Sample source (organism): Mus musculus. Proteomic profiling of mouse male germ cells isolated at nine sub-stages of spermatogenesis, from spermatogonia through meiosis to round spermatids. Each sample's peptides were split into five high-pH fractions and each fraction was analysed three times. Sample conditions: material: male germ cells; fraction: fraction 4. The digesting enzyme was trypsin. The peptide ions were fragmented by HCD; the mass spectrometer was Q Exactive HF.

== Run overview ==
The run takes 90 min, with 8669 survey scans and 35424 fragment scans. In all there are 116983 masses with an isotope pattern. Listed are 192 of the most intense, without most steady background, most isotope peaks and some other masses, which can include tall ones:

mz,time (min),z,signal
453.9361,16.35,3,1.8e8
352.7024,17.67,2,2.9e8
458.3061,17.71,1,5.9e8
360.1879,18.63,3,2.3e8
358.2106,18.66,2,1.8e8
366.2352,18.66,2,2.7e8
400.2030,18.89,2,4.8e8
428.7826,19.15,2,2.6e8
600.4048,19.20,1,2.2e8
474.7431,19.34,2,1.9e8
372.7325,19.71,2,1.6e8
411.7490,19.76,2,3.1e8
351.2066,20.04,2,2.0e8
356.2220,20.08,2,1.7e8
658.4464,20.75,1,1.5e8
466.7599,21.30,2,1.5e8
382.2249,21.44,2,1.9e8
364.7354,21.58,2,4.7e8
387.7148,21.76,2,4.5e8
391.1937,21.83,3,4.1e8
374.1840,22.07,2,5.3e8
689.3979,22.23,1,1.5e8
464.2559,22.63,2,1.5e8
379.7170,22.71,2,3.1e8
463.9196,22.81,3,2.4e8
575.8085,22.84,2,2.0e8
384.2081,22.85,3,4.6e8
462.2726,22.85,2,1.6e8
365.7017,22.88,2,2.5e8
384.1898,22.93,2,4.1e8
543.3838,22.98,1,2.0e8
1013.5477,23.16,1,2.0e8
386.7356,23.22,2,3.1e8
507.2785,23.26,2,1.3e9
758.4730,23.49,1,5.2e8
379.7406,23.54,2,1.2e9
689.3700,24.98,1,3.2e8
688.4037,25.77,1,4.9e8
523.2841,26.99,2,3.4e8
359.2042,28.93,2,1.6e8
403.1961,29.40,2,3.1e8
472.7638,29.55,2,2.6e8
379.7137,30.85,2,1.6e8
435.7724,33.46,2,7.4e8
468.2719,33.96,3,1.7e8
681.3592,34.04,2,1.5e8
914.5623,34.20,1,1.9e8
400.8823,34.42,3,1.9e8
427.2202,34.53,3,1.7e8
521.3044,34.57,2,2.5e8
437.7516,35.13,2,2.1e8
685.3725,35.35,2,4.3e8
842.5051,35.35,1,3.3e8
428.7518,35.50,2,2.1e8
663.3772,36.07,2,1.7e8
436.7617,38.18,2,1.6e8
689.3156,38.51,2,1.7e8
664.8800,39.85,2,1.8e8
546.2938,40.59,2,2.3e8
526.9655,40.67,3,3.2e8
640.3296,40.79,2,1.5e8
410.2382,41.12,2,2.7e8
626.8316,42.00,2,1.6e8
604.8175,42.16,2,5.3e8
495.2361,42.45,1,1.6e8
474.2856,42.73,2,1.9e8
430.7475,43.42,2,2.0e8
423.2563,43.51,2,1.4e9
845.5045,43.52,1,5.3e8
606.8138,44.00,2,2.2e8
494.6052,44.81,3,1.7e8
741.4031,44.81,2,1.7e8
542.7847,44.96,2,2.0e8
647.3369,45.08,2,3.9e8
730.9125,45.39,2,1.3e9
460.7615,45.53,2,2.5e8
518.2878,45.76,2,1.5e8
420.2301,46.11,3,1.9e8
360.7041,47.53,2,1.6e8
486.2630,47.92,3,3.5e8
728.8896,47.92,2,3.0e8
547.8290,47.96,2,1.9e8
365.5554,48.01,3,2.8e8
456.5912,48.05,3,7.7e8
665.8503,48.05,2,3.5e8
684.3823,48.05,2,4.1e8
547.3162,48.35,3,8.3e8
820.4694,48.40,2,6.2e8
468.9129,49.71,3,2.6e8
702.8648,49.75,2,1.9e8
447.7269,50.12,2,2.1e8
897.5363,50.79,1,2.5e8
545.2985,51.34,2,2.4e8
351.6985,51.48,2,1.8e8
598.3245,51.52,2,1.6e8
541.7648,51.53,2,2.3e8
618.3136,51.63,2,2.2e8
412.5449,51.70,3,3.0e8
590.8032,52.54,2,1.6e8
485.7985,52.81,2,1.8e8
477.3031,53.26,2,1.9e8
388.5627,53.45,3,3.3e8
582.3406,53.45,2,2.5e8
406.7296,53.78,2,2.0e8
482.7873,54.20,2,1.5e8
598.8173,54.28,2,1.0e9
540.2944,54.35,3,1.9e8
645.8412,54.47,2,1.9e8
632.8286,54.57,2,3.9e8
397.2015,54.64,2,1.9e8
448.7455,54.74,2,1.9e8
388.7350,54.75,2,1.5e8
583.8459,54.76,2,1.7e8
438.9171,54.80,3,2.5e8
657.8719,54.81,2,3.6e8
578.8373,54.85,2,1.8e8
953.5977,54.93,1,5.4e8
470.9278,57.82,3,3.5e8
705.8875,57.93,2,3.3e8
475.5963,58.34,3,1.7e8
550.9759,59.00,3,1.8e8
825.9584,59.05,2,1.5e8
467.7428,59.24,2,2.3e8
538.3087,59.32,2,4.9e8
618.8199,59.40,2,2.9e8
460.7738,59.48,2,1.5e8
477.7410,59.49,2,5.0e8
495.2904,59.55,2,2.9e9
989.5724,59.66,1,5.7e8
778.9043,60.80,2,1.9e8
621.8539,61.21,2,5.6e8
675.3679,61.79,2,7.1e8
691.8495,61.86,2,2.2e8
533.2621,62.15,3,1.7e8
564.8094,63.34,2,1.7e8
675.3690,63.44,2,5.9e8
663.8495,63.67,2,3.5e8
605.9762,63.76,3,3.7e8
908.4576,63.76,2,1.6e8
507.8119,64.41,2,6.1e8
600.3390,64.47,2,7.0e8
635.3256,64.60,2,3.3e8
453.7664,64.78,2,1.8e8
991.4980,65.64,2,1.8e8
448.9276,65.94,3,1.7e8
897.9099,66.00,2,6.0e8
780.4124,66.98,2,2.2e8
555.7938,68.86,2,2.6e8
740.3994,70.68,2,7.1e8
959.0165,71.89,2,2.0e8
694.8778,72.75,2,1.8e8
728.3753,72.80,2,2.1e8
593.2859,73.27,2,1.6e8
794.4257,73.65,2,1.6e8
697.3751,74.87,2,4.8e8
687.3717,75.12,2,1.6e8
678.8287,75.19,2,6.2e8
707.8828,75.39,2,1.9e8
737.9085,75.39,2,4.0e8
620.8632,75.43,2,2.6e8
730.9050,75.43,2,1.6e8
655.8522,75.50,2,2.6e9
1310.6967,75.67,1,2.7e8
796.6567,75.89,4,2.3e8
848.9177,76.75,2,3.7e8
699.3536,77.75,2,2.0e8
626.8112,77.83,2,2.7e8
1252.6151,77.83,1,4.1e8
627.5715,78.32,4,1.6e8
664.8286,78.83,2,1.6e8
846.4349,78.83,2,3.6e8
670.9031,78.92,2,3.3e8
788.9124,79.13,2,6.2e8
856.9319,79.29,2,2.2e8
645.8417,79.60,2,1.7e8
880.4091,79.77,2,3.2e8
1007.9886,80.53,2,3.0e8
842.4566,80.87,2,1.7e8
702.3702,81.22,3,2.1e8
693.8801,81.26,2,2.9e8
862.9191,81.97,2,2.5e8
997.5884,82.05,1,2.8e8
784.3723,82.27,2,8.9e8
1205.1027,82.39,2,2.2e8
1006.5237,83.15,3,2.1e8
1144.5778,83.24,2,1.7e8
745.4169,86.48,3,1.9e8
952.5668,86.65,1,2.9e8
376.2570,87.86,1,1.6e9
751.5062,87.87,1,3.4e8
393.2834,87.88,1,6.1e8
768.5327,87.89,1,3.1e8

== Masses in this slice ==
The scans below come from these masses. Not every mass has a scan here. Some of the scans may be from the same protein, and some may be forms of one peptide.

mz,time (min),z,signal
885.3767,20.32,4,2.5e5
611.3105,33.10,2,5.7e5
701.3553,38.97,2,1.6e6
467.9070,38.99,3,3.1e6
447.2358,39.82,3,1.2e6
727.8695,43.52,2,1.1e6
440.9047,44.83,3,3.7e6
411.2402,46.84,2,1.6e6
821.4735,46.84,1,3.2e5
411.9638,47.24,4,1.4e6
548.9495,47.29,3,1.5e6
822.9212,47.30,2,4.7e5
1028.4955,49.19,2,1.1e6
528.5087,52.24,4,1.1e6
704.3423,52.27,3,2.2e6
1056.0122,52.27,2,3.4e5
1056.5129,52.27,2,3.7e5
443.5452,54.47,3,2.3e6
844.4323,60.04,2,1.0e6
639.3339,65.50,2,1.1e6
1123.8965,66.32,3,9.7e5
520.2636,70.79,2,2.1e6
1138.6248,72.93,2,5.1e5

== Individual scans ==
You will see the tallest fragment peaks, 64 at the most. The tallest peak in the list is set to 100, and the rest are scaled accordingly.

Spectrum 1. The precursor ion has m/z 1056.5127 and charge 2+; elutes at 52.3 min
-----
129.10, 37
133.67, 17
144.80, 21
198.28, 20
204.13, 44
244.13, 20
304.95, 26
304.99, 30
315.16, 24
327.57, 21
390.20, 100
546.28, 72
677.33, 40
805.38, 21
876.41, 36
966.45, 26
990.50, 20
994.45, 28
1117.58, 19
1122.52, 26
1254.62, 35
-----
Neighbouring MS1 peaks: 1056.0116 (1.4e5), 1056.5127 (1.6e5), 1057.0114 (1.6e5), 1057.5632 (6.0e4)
First choice: KDSYYSIHQIAQMGVGEGK as its M+1 isotope (confidence 0.99)
Protein: Cysteine protease ATG4B (Atg4b, Q8BGE6)
Assigned peaks: 129.10 -> y_1-H2O | 204.13 -> y_2 | 244.13 -> b_2 | 315.16 -> y_3-H2O | 390.20 -> y_4 | 546.28 -> y_6 | 677.33 -> y_7 | 805.38 -> y_8 | 876.41 -> y_9 | 994.45 -> b_8 | 1117.58 -> y_11 | 1122.52 -> b_9 | 1254.62 -> y_12

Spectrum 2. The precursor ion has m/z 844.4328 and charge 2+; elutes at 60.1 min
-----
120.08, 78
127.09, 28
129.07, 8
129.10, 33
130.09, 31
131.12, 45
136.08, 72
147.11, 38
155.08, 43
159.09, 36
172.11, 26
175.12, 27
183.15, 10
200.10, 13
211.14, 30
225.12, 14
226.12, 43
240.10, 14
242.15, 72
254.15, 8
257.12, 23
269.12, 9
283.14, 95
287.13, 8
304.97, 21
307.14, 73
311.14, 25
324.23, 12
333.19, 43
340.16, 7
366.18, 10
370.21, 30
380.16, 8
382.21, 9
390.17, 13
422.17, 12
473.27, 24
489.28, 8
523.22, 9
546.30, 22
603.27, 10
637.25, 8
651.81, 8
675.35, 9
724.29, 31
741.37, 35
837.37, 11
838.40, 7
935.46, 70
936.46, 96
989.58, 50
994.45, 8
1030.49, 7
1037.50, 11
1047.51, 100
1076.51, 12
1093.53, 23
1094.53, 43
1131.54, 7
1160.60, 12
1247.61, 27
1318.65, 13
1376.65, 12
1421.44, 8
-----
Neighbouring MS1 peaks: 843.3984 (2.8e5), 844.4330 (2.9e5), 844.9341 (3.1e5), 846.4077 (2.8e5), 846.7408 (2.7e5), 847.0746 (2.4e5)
First choice: LQQASLPLLSNTN(deam)C(cam)K (confidence 0.98)
Protein: Chymotrypsinogen A (P00766, Bos taurus), a common contaminant
Assigned peaks: 129.10 -> y_1-H2O | 130.09 -> y_1-NH3 | 147.11 -> y_1 | 225.12 -> b_2-NH3 | 242.15 -> b_2 | 287.13 -> QAS internal | 307.14 -> y_2 | 324.23 -> LPL internal | 370.21 -> b_3 | 422.17 -> y_3 | 523.22 -> y_4 | 637.25 -> y_5 | 724.29 -> y_6 | 837.37 -> y_7 | 1030.49 -> y_9-NH3 | 1047.51 -> y_9 | 1160.60 -> y_10 | 1318.65 -> y_12

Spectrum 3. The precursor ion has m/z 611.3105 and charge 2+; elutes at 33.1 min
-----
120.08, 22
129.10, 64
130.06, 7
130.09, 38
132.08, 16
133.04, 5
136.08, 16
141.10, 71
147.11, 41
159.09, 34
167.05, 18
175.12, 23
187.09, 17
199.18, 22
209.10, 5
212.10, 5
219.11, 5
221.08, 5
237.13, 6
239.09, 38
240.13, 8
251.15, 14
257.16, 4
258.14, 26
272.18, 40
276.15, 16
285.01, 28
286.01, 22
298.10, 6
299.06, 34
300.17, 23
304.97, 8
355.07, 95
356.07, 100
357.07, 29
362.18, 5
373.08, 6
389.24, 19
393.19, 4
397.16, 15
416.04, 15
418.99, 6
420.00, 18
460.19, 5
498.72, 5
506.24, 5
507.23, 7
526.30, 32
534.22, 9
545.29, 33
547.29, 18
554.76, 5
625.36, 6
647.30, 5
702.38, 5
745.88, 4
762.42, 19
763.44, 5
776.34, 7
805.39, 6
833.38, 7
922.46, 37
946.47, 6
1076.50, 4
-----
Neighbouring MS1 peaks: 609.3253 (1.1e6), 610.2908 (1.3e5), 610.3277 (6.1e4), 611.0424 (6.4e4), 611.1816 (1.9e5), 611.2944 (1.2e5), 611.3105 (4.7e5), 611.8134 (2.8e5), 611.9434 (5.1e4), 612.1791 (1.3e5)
First choice: LWC(cam)HVHLEK (confidence 0.99)
Protein: Tyrosine-protein kinase BAZ1B (Baz1b, Q9Z277)
Assigned peaks: 129.10 -> y_1-H2O | 130.09 -> y_1-NH3 | 133.04 -> imm(C(cam)) | 147.11 -> y_1 | 159.09 -> imm(W) | 258.14 -> y_2-H2O | 272.18 -> a_2 | 276.15 -> y_2 | 300.17 -> b_2 | 389.24 -> y_3 | 397.16 -> C(cam)HV internal | 460.19 -> b_3 | 526.30 -> y_4 | 534.22 -> C(cam)HVH internal | 554.76 -> y_8++ | 625.36 -> y_5 | 762.42 -> y_6 | 805.39 -> a_6 | 833.38 -> b_6 | 922.46 -> y_7 | 946.47 -> b_7

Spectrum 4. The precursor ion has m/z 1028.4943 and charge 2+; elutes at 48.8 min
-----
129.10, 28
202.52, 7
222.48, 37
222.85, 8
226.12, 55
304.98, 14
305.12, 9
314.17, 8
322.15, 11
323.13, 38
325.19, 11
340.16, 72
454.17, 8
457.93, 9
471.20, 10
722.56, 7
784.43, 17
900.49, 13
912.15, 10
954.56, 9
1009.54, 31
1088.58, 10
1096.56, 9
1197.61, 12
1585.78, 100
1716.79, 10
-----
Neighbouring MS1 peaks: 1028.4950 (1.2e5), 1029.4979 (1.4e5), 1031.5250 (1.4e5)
First choice: NPQMPQYTSPQPGSALSPR (confidence 0.90)
Protein: AT-rich interactive domain-containing protein 1A (Arid1a, A2BH40)
Assigned peaks: 226.12 -> PQ internal | 322.15 -> b_3-H2O | 323.13 -> b_3-NH3 | 340.16 -> b_3 | 454.17 -> b_4-NH3 | 471.20 -> b_4 | 784.43 -> y_8 | 1009.54 -> y_10 | 1096.56 -> y_11 | 1197.61 -> y_12 | 1585.78 -> y_15

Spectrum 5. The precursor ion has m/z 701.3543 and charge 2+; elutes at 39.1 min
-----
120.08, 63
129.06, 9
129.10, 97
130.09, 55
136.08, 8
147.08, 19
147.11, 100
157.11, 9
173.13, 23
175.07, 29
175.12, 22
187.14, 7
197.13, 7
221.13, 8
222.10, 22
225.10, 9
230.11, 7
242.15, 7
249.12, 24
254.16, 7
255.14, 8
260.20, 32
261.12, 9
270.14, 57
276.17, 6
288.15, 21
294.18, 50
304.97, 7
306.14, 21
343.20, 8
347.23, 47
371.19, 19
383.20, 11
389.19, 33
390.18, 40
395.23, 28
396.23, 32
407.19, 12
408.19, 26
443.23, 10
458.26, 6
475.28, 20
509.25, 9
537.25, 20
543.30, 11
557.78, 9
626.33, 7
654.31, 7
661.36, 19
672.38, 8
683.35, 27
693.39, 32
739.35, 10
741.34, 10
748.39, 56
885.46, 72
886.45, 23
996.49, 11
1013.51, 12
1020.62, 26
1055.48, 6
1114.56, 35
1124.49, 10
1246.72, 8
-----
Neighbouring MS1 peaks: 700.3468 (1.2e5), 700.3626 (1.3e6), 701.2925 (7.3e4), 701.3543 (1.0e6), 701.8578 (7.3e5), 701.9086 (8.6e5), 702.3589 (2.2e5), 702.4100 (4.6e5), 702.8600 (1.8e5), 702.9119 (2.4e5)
First choice: SSLTQHSWQSLK (confidence 0.99)
Protein: Telomeric repeat-binding factor 2-interacting protein 1 (Terf2ip, Q91VL8)
Assigned peaks: 129.10 -> y_1-H2O | 130.09 -> y_1-NH3 | 147.08 -> a_2 | 147.11 -> y_1 | 175.07 -> b_2 | 225.10 -> HS internal | 230.11 -> TQ internal | 260.20 -> y_2 | 270.14 -> b_3-H2O | 288.15 -> b_3 | 343.20 -> LTQ internal | 347.23 -> y_3 | 371.19 -> b_4-H2O | 443.23 -> y_7++ | 458.26 -> y_4-NH3 | 475.28 -> y_4 | 557.78 -> y_9++ | 654.31 -> b_6 | 661.36 -> y_5 | 741.34 -> b_7 | 748.39 -> y_6 | 885.46 -> y_7 | 996.49 -> y_8-NH3 | 1013.51 -> y_8 | 1055.48 -> b_9 | 1114.56 -> y_9 | 1124.49 -> b_10-H2O

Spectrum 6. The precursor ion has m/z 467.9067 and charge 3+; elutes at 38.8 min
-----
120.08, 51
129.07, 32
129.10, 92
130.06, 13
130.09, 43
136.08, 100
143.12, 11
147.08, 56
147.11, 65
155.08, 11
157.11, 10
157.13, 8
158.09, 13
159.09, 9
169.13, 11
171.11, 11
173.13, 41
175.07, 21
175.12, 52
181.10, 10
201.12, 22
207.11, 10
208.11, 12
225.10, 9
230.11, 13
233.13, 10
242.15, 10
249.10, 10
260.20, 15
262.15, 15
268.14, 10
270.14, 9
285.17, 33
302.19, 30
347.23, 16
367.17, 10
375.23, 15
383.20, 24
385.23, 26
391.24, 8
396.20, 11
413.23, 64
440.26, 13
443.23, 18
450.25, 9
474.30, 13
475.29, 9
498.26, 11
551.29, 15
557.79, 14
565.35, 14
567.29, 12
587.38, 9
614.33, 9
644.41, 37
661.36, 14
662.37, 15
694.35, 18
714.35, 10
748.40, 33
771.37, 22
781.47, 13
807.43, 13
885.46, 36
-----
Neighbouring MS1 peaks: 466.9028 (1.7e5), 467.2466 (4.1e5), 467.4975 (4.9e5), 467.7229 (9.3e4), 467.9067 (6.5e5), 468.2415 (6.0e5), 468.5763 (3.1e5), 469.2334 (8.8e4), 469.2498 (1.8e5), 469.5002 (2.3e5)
The same neutral mass as scan 5, at another charge and at about the same time. The peaks in common include that scan's y_2, y_3, y_4, y_5, y_6, y_7, y_7++ and y_9++.
First choice: SSLTQHSWQSLK (confidence 0.99)
Protein: Telomeric repeat-binding factor 2-interacting protein 1 (Terf2ip, Q91VL8)
Assigned peaks: 129.10 -> y_1-H2O | 130.09 -> y_1-NH3 | 147.08 -> a_2 | 147.11 -> y_1 | 159.09 -> imm(W) | 175.07 -> b_2 | 260.20 -> y_2 | 270.14 -> b_3-H2O | 347.23 -> y_3 | 367.17 -> TQH internal | 443.23 -> y_7++ | 475.29 -> y_4 | 498.26 -> y_8-H2O++ | 557.79 -> y_9++ | 614.33 -> y_10++ | 661.36 -> y_5 | 748.40 -> y_6 | 885.46 -> y_7

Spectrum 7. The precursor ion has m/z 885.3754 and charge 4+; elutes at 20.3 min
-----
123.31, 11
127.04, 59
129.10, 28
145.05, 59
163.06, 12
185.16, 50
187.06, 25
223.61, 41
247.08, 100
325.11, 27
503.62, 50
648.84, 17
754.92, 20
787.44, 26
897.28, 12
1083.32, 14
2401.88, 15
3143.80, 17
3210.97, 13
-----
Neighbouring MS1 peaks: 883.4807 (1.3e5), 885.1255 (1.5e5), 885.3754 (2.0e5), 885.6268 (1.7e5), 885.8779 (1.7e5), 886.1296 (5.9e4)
First choice: unknown

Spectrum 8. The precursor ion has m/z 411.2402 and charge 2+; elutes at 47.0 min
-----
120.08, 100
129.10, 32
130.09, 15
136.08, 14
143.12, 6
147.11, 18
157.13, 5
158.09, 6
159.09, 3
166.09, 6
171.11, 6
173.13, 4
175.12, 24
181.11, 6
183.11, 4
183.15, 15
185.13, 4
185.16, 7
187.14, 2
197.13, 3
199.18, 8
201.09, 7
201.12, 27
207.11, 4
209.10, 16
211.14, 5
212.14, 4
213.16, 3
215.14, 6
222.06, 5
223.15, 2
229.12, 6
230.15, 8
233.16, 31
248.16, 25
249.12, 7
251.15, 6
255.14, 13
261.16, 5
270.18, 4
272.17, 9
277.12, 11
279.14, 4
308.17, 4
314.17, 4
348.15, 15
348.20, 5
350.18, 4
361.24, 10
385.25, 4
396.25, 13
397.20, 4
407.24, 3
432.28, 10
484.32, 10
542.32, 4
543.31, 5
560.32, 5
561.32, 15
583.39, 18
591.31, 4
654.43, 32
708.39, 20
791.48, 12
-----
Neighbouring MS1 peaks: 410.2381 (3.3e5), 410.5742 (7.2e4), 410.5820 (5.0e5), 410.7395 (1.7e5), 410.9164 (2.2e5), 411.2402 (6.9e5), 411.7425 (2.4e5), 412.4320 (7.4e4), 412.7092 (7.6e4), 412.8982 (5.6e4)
First choice: LFEALTK (confidence 0.99)
Protein: tRNA pseudouridine(38/39) synthase (Pus3, Q9JI38)
Assigned peaks: 120.08 -> imm(F) | 129.10 -> y_1-H2O | 130.09 -> y_1-NH3 | 147.11 -> y_1 | 230.15 -> y_2-H2O | 233.16 -> a_2 | 248.16 -> y_2 | 261.16 -> b_2 | 314.17 -> EAL internal | 348.15 -> FEA internal | 361.24 -> y_3 | 432.28 -> y_4 | 543.31 -> y_5-H2O | 561.32 -> y_5 | 708.39 -> y_6

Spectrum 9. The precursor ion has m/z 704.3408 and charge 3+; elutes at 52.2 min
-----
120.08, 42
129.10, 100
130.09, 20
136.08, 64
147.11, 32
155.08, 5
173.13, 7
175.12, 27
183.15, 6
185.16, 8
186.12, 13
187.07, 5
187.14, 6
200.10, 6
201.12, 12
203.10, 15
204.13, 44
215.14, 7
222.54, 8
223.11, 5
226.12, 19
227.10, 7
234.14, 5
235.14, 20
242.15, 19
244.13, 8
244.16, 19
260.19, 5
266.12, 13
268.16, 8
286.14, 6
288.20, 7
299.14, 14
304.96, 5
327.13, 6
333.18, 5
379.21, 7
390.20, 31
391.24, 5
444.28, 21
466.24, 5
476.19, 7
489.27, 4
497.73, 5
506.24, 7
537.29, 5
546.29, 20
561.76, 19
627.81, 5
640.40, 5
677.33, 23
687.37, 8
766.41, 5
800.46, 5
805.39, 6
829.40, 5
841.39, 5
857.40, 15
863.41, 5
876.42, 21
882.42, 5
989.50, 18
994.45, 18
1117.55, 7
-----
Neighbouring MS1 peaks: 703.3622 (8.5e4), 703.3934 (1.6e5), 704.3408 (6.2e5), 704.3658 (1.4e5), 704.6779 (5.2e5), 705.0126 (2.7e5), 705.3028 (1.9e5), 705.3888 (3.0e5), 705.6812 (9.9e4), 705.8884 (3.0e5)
First choice: KDSYYSIHQIAQMGVGEGK (confidence 0.99)
Protein: Cysteine protease ATG4B (Atg4b, Q8BGE6)
Assigned peaks: 129.10 -> y_1-H2O | 130.09 -> y_1-NH3 | 136.08 -> imm(Y) | 147.11 -> y_1 | 173.13 -> SI-CO internal | 186.12 -> y_2-H2O | 187.07 -> GE internal | 200.10 -> AQ internal | 201.12 -> SI internal | 204.13 -> y_2 | 226.12 -> b_2-H2O | 227.10 -> b_2-NH3 | 242.15 -> QI internal | 244.13 -> b_2 | 266.12 -> HQ internal | 299.14 -> YY-CO internal | 327.13 -> YY internal | 333.18 -> y_3 | 379.21 -> IHQ internal | 390.20 -> y_4 | 466.24 -> SIHQ internal | 489.27 -> y_5 | 497.73 -> b_8++ | 546.29 -> y_6 | 561.76 -> b_9++ | 627.81 -> y_12++ | 677.33 -> y_7 | 805.39 -> y_8 | 857.40 -> b_7 | 876.42 -> y_9 | 882.42 -> y_16-NH3++ | 989.50 -> y_10 | 994.45 -> b_8 | 1117.55 -> y_11

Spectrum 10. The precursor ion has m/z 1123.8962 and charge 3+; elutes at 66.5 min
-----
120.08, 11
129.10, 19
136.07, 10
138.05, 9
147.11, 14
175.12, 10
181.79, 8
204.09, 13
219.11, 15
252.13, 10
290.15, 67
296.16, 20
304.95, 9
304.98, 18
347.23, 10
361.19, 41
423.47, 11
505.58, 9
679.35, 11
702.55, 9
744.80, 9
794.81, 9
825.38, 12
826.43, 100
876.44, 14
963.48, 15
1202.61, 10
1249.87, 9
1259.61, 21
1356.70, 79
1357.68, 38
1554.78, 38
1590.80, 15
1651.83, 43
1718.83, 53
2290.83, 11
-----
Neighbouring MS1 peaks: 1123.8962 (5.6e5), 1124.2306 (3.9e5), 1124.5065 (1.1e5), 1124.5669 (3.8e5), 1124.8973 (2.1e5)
First choice: AFAAVPTVHPPENSATQPPTPGPAASPEQLSFR (confidence 0.90)
Protein: Protein scribble homolog (Scrib, Q80U72)
Assigned peaks: 120.08 -> imm(F) | 175.12 -> y_1 | 219.11 -> b_2 | 252.13 -> PGP internal | 290.15 -> b_3 | 296.16 -> PPT internal | 361.19 -> b_4 | 826.43 -> y_16++ | 876.44 -> y_7 | 963.48 -> y_8 | 1202.61 -> y_11 | 1259.61 -> y_12 | 1356.70 -> y_13 | 1554.78 -> y_15 | 1590.80 -> b_16 | 1651.83 -> y_16 | 1718.83 -> b_17

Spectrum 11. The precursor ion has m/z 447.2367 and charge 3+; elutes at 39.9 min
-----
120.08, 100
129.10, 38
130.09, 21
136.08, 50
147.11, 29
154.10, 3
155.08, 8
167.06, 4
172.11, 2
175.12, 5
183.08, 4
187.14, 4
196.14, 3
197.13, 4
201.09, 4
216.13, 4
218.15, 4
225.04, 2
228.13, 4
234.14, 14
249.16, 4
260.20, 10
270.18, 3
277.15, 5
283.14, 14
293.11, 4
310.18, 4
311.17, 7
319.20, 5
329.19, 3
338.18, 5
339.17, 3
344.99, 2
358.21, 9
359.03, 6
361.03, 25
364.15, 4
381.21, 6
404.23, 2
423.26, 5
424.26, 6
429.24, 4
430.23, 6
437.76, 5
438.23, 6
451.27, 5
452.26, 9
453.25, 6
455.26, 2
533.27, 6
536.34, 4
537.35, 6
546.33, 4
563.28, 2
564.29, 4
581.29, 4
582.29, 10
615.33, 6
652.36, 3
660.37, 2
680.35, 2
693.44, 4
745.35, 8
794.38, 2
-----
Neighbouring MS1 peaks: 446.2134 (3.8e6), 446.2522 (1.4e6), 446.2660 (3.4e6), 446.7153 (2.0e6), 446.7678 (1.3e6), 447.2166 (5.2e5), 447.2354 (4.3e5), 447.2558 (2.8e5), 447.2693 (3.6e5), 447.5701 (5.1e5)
First choice: KAFGEFNVQTAK (confidence 0.99)
Protein: Amyloid protein-binding protein 2 (Appbp2, Q9DAX9)
Assigned peaks: 120.08 -> imm(F) | 129.10 -> y_1-H2O | 130.09 -> y_1-NH3 | 147.11 -> y_1 | 218.15 -> y_2 | 319.20 -> y_3 | 329.19 -> b_3-H2O | 404.23 -> b_4 | 429.24 -> y_4-H2O | 430.23 -> y_4-NH3 | 533.27 -> b_5 | 546.33 -> y_5 | 660.37 -> y_6 | 680.35 -> b_6 | 794.38 -> b_7

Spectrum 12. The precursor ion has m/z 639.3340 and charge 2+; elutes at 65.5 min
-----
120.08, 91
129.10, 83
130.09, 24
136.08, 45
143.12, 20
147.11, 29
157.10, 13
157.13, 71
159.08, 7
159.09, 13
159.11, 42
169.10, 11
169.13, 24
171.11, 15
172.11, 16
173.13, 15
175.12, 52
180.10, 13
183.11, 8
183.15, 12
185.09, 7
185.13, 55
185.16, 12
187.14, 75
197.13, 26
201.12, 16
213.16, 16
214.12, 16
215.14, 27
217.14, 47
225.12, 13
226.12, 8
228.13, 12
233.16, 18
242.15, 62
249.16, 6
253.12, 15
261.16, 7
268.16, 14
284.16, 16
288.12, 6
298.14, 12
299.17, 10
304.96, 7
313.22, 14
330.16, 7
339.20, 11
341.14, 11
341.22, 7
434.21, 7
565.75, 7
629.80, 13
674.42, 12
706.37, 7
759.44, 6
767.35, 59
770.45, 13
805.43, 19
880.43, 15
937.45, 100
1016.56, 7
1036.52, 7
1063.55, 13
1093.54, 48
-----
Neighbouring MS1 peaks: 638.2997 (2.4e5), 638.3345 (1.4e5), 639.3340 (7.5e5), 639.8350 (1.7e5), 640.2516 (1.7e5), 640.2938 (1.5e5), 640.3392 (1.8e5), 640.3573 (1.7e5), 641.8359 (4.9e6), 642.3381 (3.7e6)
First choice: AIGVGLGFEMQR (confidence 0.99)
Protein: L-aminoadipate-semialdehyde dehydrogenase-phosphopantetheinyl transferase (Aasdhppt, Q9CQF6)
Assigned peaks: 120.08 -> imm(F) | 157.13 -> a_2 | 175.12 -> y_1 | 185.13 -> b_2 | 214.12 -> GVG internal | 228.13 -> GLG internal | 242.15 -> b_3 | 313.22 -> a_4 | 341.22 -> b_4 | 434.21 -> y_3 | 767.35 -> y_6 | 880.43 -> y_7 | 937.45 -> y_8 | 1036.52 -> y_9 | 1093.54 -> y_10

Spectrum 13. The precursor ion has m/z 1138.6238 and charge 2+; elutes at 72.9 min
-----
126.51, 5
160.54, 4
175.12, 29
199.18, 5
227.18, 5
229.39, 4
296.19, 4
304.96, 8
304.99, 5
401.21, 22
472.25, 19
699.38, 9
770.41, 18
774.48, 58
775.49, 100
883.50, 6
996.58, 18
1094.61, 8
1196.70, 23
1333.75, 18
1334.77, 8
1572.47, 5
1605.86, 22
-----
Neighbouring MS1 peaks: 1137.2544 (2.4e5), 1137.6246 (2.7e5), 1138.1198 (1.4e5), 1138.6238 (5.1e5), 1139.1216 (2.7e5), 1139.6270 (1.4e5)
First choice: LLQDSLGGSAHSILIANIAPER as its M+1 isotope (confidence 0.99)
Protein: Kinesin-like protein KIF22 (Kif22, Q3V300)
Assigned peaks: 175.12 -> y_1 | 199.18 -> a_2 | 227.18 -> b_2 | 401.21 -> y_3 | 472.25 -> y_4 | 699.38 -> y_6 | 770.41 -> y_7 | 883.50 -> y_8 | 996.58 -> y_9 | 1196.70 -> y_11 | 1333.75 -> y_12 | 1605.86 -> y_16

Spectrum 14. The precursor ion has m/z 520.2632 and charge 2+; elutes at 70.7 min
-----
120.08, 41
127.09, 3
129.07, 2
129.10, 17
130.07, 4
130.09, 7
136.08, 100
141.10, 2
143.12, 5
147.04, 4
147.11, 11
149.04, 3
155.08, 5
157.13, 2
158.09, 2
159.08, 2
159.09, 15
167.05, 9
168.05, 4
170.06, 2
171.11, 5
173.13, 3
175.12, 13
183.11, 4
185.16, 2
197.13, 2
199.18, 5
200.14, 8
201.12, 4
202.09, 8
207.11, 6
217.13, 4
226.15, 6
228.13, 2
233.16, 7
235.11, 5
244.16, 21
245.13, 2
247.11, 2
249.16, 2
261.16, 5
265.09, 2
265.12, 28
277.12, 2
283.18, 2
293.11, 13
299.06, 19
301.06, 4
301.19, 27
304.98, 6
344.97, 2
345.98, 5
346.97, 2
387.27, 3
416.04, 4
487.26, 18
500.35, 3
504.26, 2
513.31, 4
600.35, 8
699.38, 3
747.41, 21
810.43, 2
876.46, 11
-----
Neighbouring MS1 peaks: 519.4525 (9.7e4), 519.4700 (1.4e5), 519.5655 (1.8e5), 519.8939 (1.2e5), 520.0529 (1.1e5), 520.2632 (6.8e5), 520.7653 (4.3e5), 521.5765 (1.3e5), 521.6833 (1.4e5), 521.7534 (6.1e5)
First choice: YEFLWGPK (confidence 0.99)
Protein: MAGE family member B11 (Mageb11, G3UW88)
Assigned peaks: 120.08 -> imm(F) | 127.09 -> GP-CO internal | 129.10 -> y_1-H2O | 130.09 -> y_1-NH3 | 136.08 -> imm(Y) | 147.11 -> y_1 | 155.08 -> GP internal | 159.09 -> imm(W) | 226.15 -> y_2-H2O | 233.16 -> FL-CO internal | 244.16 -> y_2 | 261.16 -> FL internal | 265.12 -> a_2 | 277.12 -> EF internal | 283.18 -> y_3-H2O | 293.11 -> b_2 | 301.19 -> y_3 | 487.26 -> y_4 | 504.26 -> FLWG internal | 600.35 -> y_5 | 747.41 -> y_6 | 876.46 -> y_7

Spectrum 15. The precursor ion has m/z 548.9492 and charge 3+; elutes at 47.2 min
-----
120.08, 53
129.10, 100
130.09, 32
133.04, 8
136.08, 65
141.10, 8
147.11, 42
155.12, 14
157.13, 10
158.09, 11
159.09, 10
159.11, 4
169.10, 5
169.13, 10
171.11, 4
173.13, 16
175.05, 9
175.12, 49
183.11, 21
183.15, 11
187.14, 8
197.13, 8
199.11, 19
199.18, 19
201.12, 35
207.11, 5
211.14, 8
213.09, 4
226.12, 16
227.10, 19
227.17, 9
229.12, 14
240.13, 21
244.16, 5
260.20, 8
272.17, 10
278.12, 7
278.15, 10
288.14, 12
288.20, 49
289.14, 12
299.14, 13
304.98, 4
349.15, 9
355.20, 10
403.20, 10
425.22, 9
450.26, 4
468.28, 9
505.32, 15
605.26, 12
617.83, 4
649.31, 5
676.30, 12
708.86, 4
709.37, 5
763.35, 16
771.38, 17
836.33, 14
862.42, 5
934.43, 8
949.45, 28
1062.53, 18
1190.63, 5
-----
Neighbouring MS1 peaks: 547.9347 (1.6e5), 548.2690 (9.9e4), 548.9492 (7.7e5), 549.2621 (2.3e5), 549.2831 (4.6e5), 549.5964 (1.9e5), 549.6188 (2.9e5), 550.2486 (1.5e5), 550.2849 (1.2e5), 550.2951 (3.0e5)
First choice: IDPEKLSVNSHFMK (confidence 0.99)
Protein: Acyl carrier protein, mitochondrial (Ndufab1, Q9CR21)
Assigned peaks: 120.08 -> imm(F) | 129.10 -> y_1-H2O | 130.09 -> y_1-NH3 | 147.11 -> y_1 | 201.12 -> a_2 | 229.12 -> b_2 | 278.15 -> y_2 | 355.20 -> PEK internal | 425.22 -> y_3 | 468.28 -> PEKL internal | 649.31 -> y_5 | 708.86 -> y_12++ | 709.37 -> y_12++ isotope | 763.35 -> y_6 | 862.42 -> y_7 | 949.45 -> y_8 | 1062.53 -> y_9 | 1190.63 -> y_10

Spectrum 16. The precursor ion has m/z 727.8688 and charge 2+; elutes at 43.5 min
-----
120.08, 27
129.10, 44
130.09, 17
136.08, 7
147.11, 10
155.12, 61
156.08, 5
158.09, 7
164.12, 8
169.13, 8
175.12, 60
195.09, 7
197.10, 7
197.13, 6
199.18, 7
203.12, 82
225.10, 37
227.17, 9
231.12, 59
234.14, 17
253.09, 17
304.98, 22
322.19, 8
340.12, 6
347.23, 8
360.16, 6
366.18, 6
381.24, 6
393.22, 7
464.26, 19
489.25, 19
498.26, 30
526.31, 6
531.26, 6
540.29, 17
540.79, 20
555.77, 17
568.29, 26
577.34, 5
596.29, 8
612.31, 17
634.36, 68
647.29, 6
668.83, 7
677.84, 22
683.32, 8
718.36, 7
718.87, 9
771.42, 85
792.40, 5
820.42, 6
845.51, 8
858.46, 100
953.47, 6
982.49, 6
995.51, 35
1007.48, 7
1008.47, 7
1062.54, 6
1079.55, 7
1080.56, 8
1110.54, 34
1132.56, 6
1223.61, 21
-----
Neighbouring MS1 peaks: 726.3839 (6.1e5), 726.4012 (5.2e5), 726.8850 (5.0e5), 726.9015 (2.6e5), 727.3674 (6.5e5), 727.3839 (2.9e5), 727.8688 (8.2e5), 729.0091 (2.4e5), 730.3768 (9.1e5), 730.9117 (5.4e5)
First choice: VMLDHSHGLAAFR as its M+1 isotope (confidence 0.99)
Protein: Gamma-glutamylaminecyclotransferase (Ggact, Q923B0)
Assigned peaks: 120.08 -> imm(F) | 158.09 -> y_1-NH3 | 175.12 -> y_1 | 195.09 -> HG internal | 197.10 -> HS-CO internal | 203.12 -> a_2 | 225.10 -> HS internal | 231.12 -> b_2 | 253.09 -> DH internal | 322.19 -> y_2 | 340.12 -> DHS internal | 360.16 -> MLD internal | 366.18 -> LDH internal | 393.22 -> y_3 | 464.26 -> y_4 | 489.25 -> y_9-H2O++ | 498.26 -> y_9++ | 531.26 -> b_10++ | 555.77 -> y_10++ | 568.29 -> a_5 | 577.34 -> y_5 | 596.29 -> b_5 | 612.31 -> y_11++ | 634.36 -> y_6 | 668.83 -> y_12-H2O++ | 677.84 -> y_12++ | 683.32 -> b_6 | 718.36 -> precursor-H2O++ | 718.87 -> precursor-H2O++ isotope | 771.42 -> y_7 | 858.46 -> y_8 | 995.51 -> y_9 | 1110.54 -> y_10 | 1132.56 -> b_11 | 1223.61 -> y_11

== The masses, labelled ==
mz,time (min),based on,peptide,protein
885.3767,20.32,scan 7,unassigned,-
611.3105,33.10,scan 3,LWC(cam)HVHLEK,Baz1b
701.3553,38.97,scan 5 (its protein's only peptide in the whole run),SSLTQHSWQSLK,Terf2ip (rests on one peptide)
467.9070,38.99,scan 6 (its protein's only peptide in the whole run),SSLTQHSWQSLK,Terf2ip (rests on one peptide)
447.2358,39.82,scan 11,KAFGEFNVQTAK,Appbp2
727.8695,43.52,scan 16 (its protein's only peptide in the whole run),VMLDHSHGLAAFR as its M+1 isotope,Ggact (rests on one peptide)
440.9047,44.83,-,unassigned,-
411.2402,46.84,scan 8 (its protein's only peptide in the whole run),LFEALTK,Pus3 (rests on one peptide)
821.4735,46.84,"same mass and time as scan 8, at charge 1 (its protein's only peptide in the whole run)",LFEALTK,Pus3 (rests on one peptide)
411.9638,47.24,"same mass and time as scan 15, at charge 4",IDPEKLSVNSHFMK,Ndufab1
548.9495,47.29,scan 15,IDPEKLSVNSHFMK,Ndufab1
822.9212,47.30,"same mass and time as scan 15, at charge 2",IDPEKLSVNSHFMK,Ndufab1
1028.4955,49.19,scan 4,NPQMPQYTSPQPGSALSPR,Arid1a
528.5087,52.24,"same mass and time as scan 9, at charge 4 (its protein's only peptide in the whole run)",KDSYYSIHQIAQMGVGEGK,Atg4b (rests on one peptide)
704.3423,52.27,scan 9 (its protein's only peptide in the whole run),KDSYYSIHQIAQMGVGEGK,Atg4b (rests on one peptide)
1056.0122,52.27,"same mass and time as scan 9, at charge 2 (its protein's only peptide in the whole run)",KDSYYSIHQIAQMGVGEGK,Atg4b (rests on one peptide)
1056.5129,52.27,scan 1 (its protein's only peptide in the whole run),KDSYYSIHQIAQMGVGEGK as its M+1 isotope,Atg4b (rests on one peptide)
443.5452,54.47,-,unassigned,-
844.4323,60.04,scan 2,LQQASLPLLSNTN(deam)C(cam)K,"Chymotrypsinogen A (P00766) of Bos taurus, a contaminant"
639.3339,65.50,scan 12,AIGVGLGFEMQR,Aasdhppt
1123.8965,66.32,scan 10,AFAAVPTVHPPENSATQPPTPGPAASPEQLSFR,Scrib
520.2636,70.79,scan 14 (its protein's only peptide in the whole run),YEFLWGPK,Mageb11 (rests on one peptide)
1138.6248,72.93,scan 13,LLQDSLGGSAHSILIANIAPER as its M+1 isotope,Kif22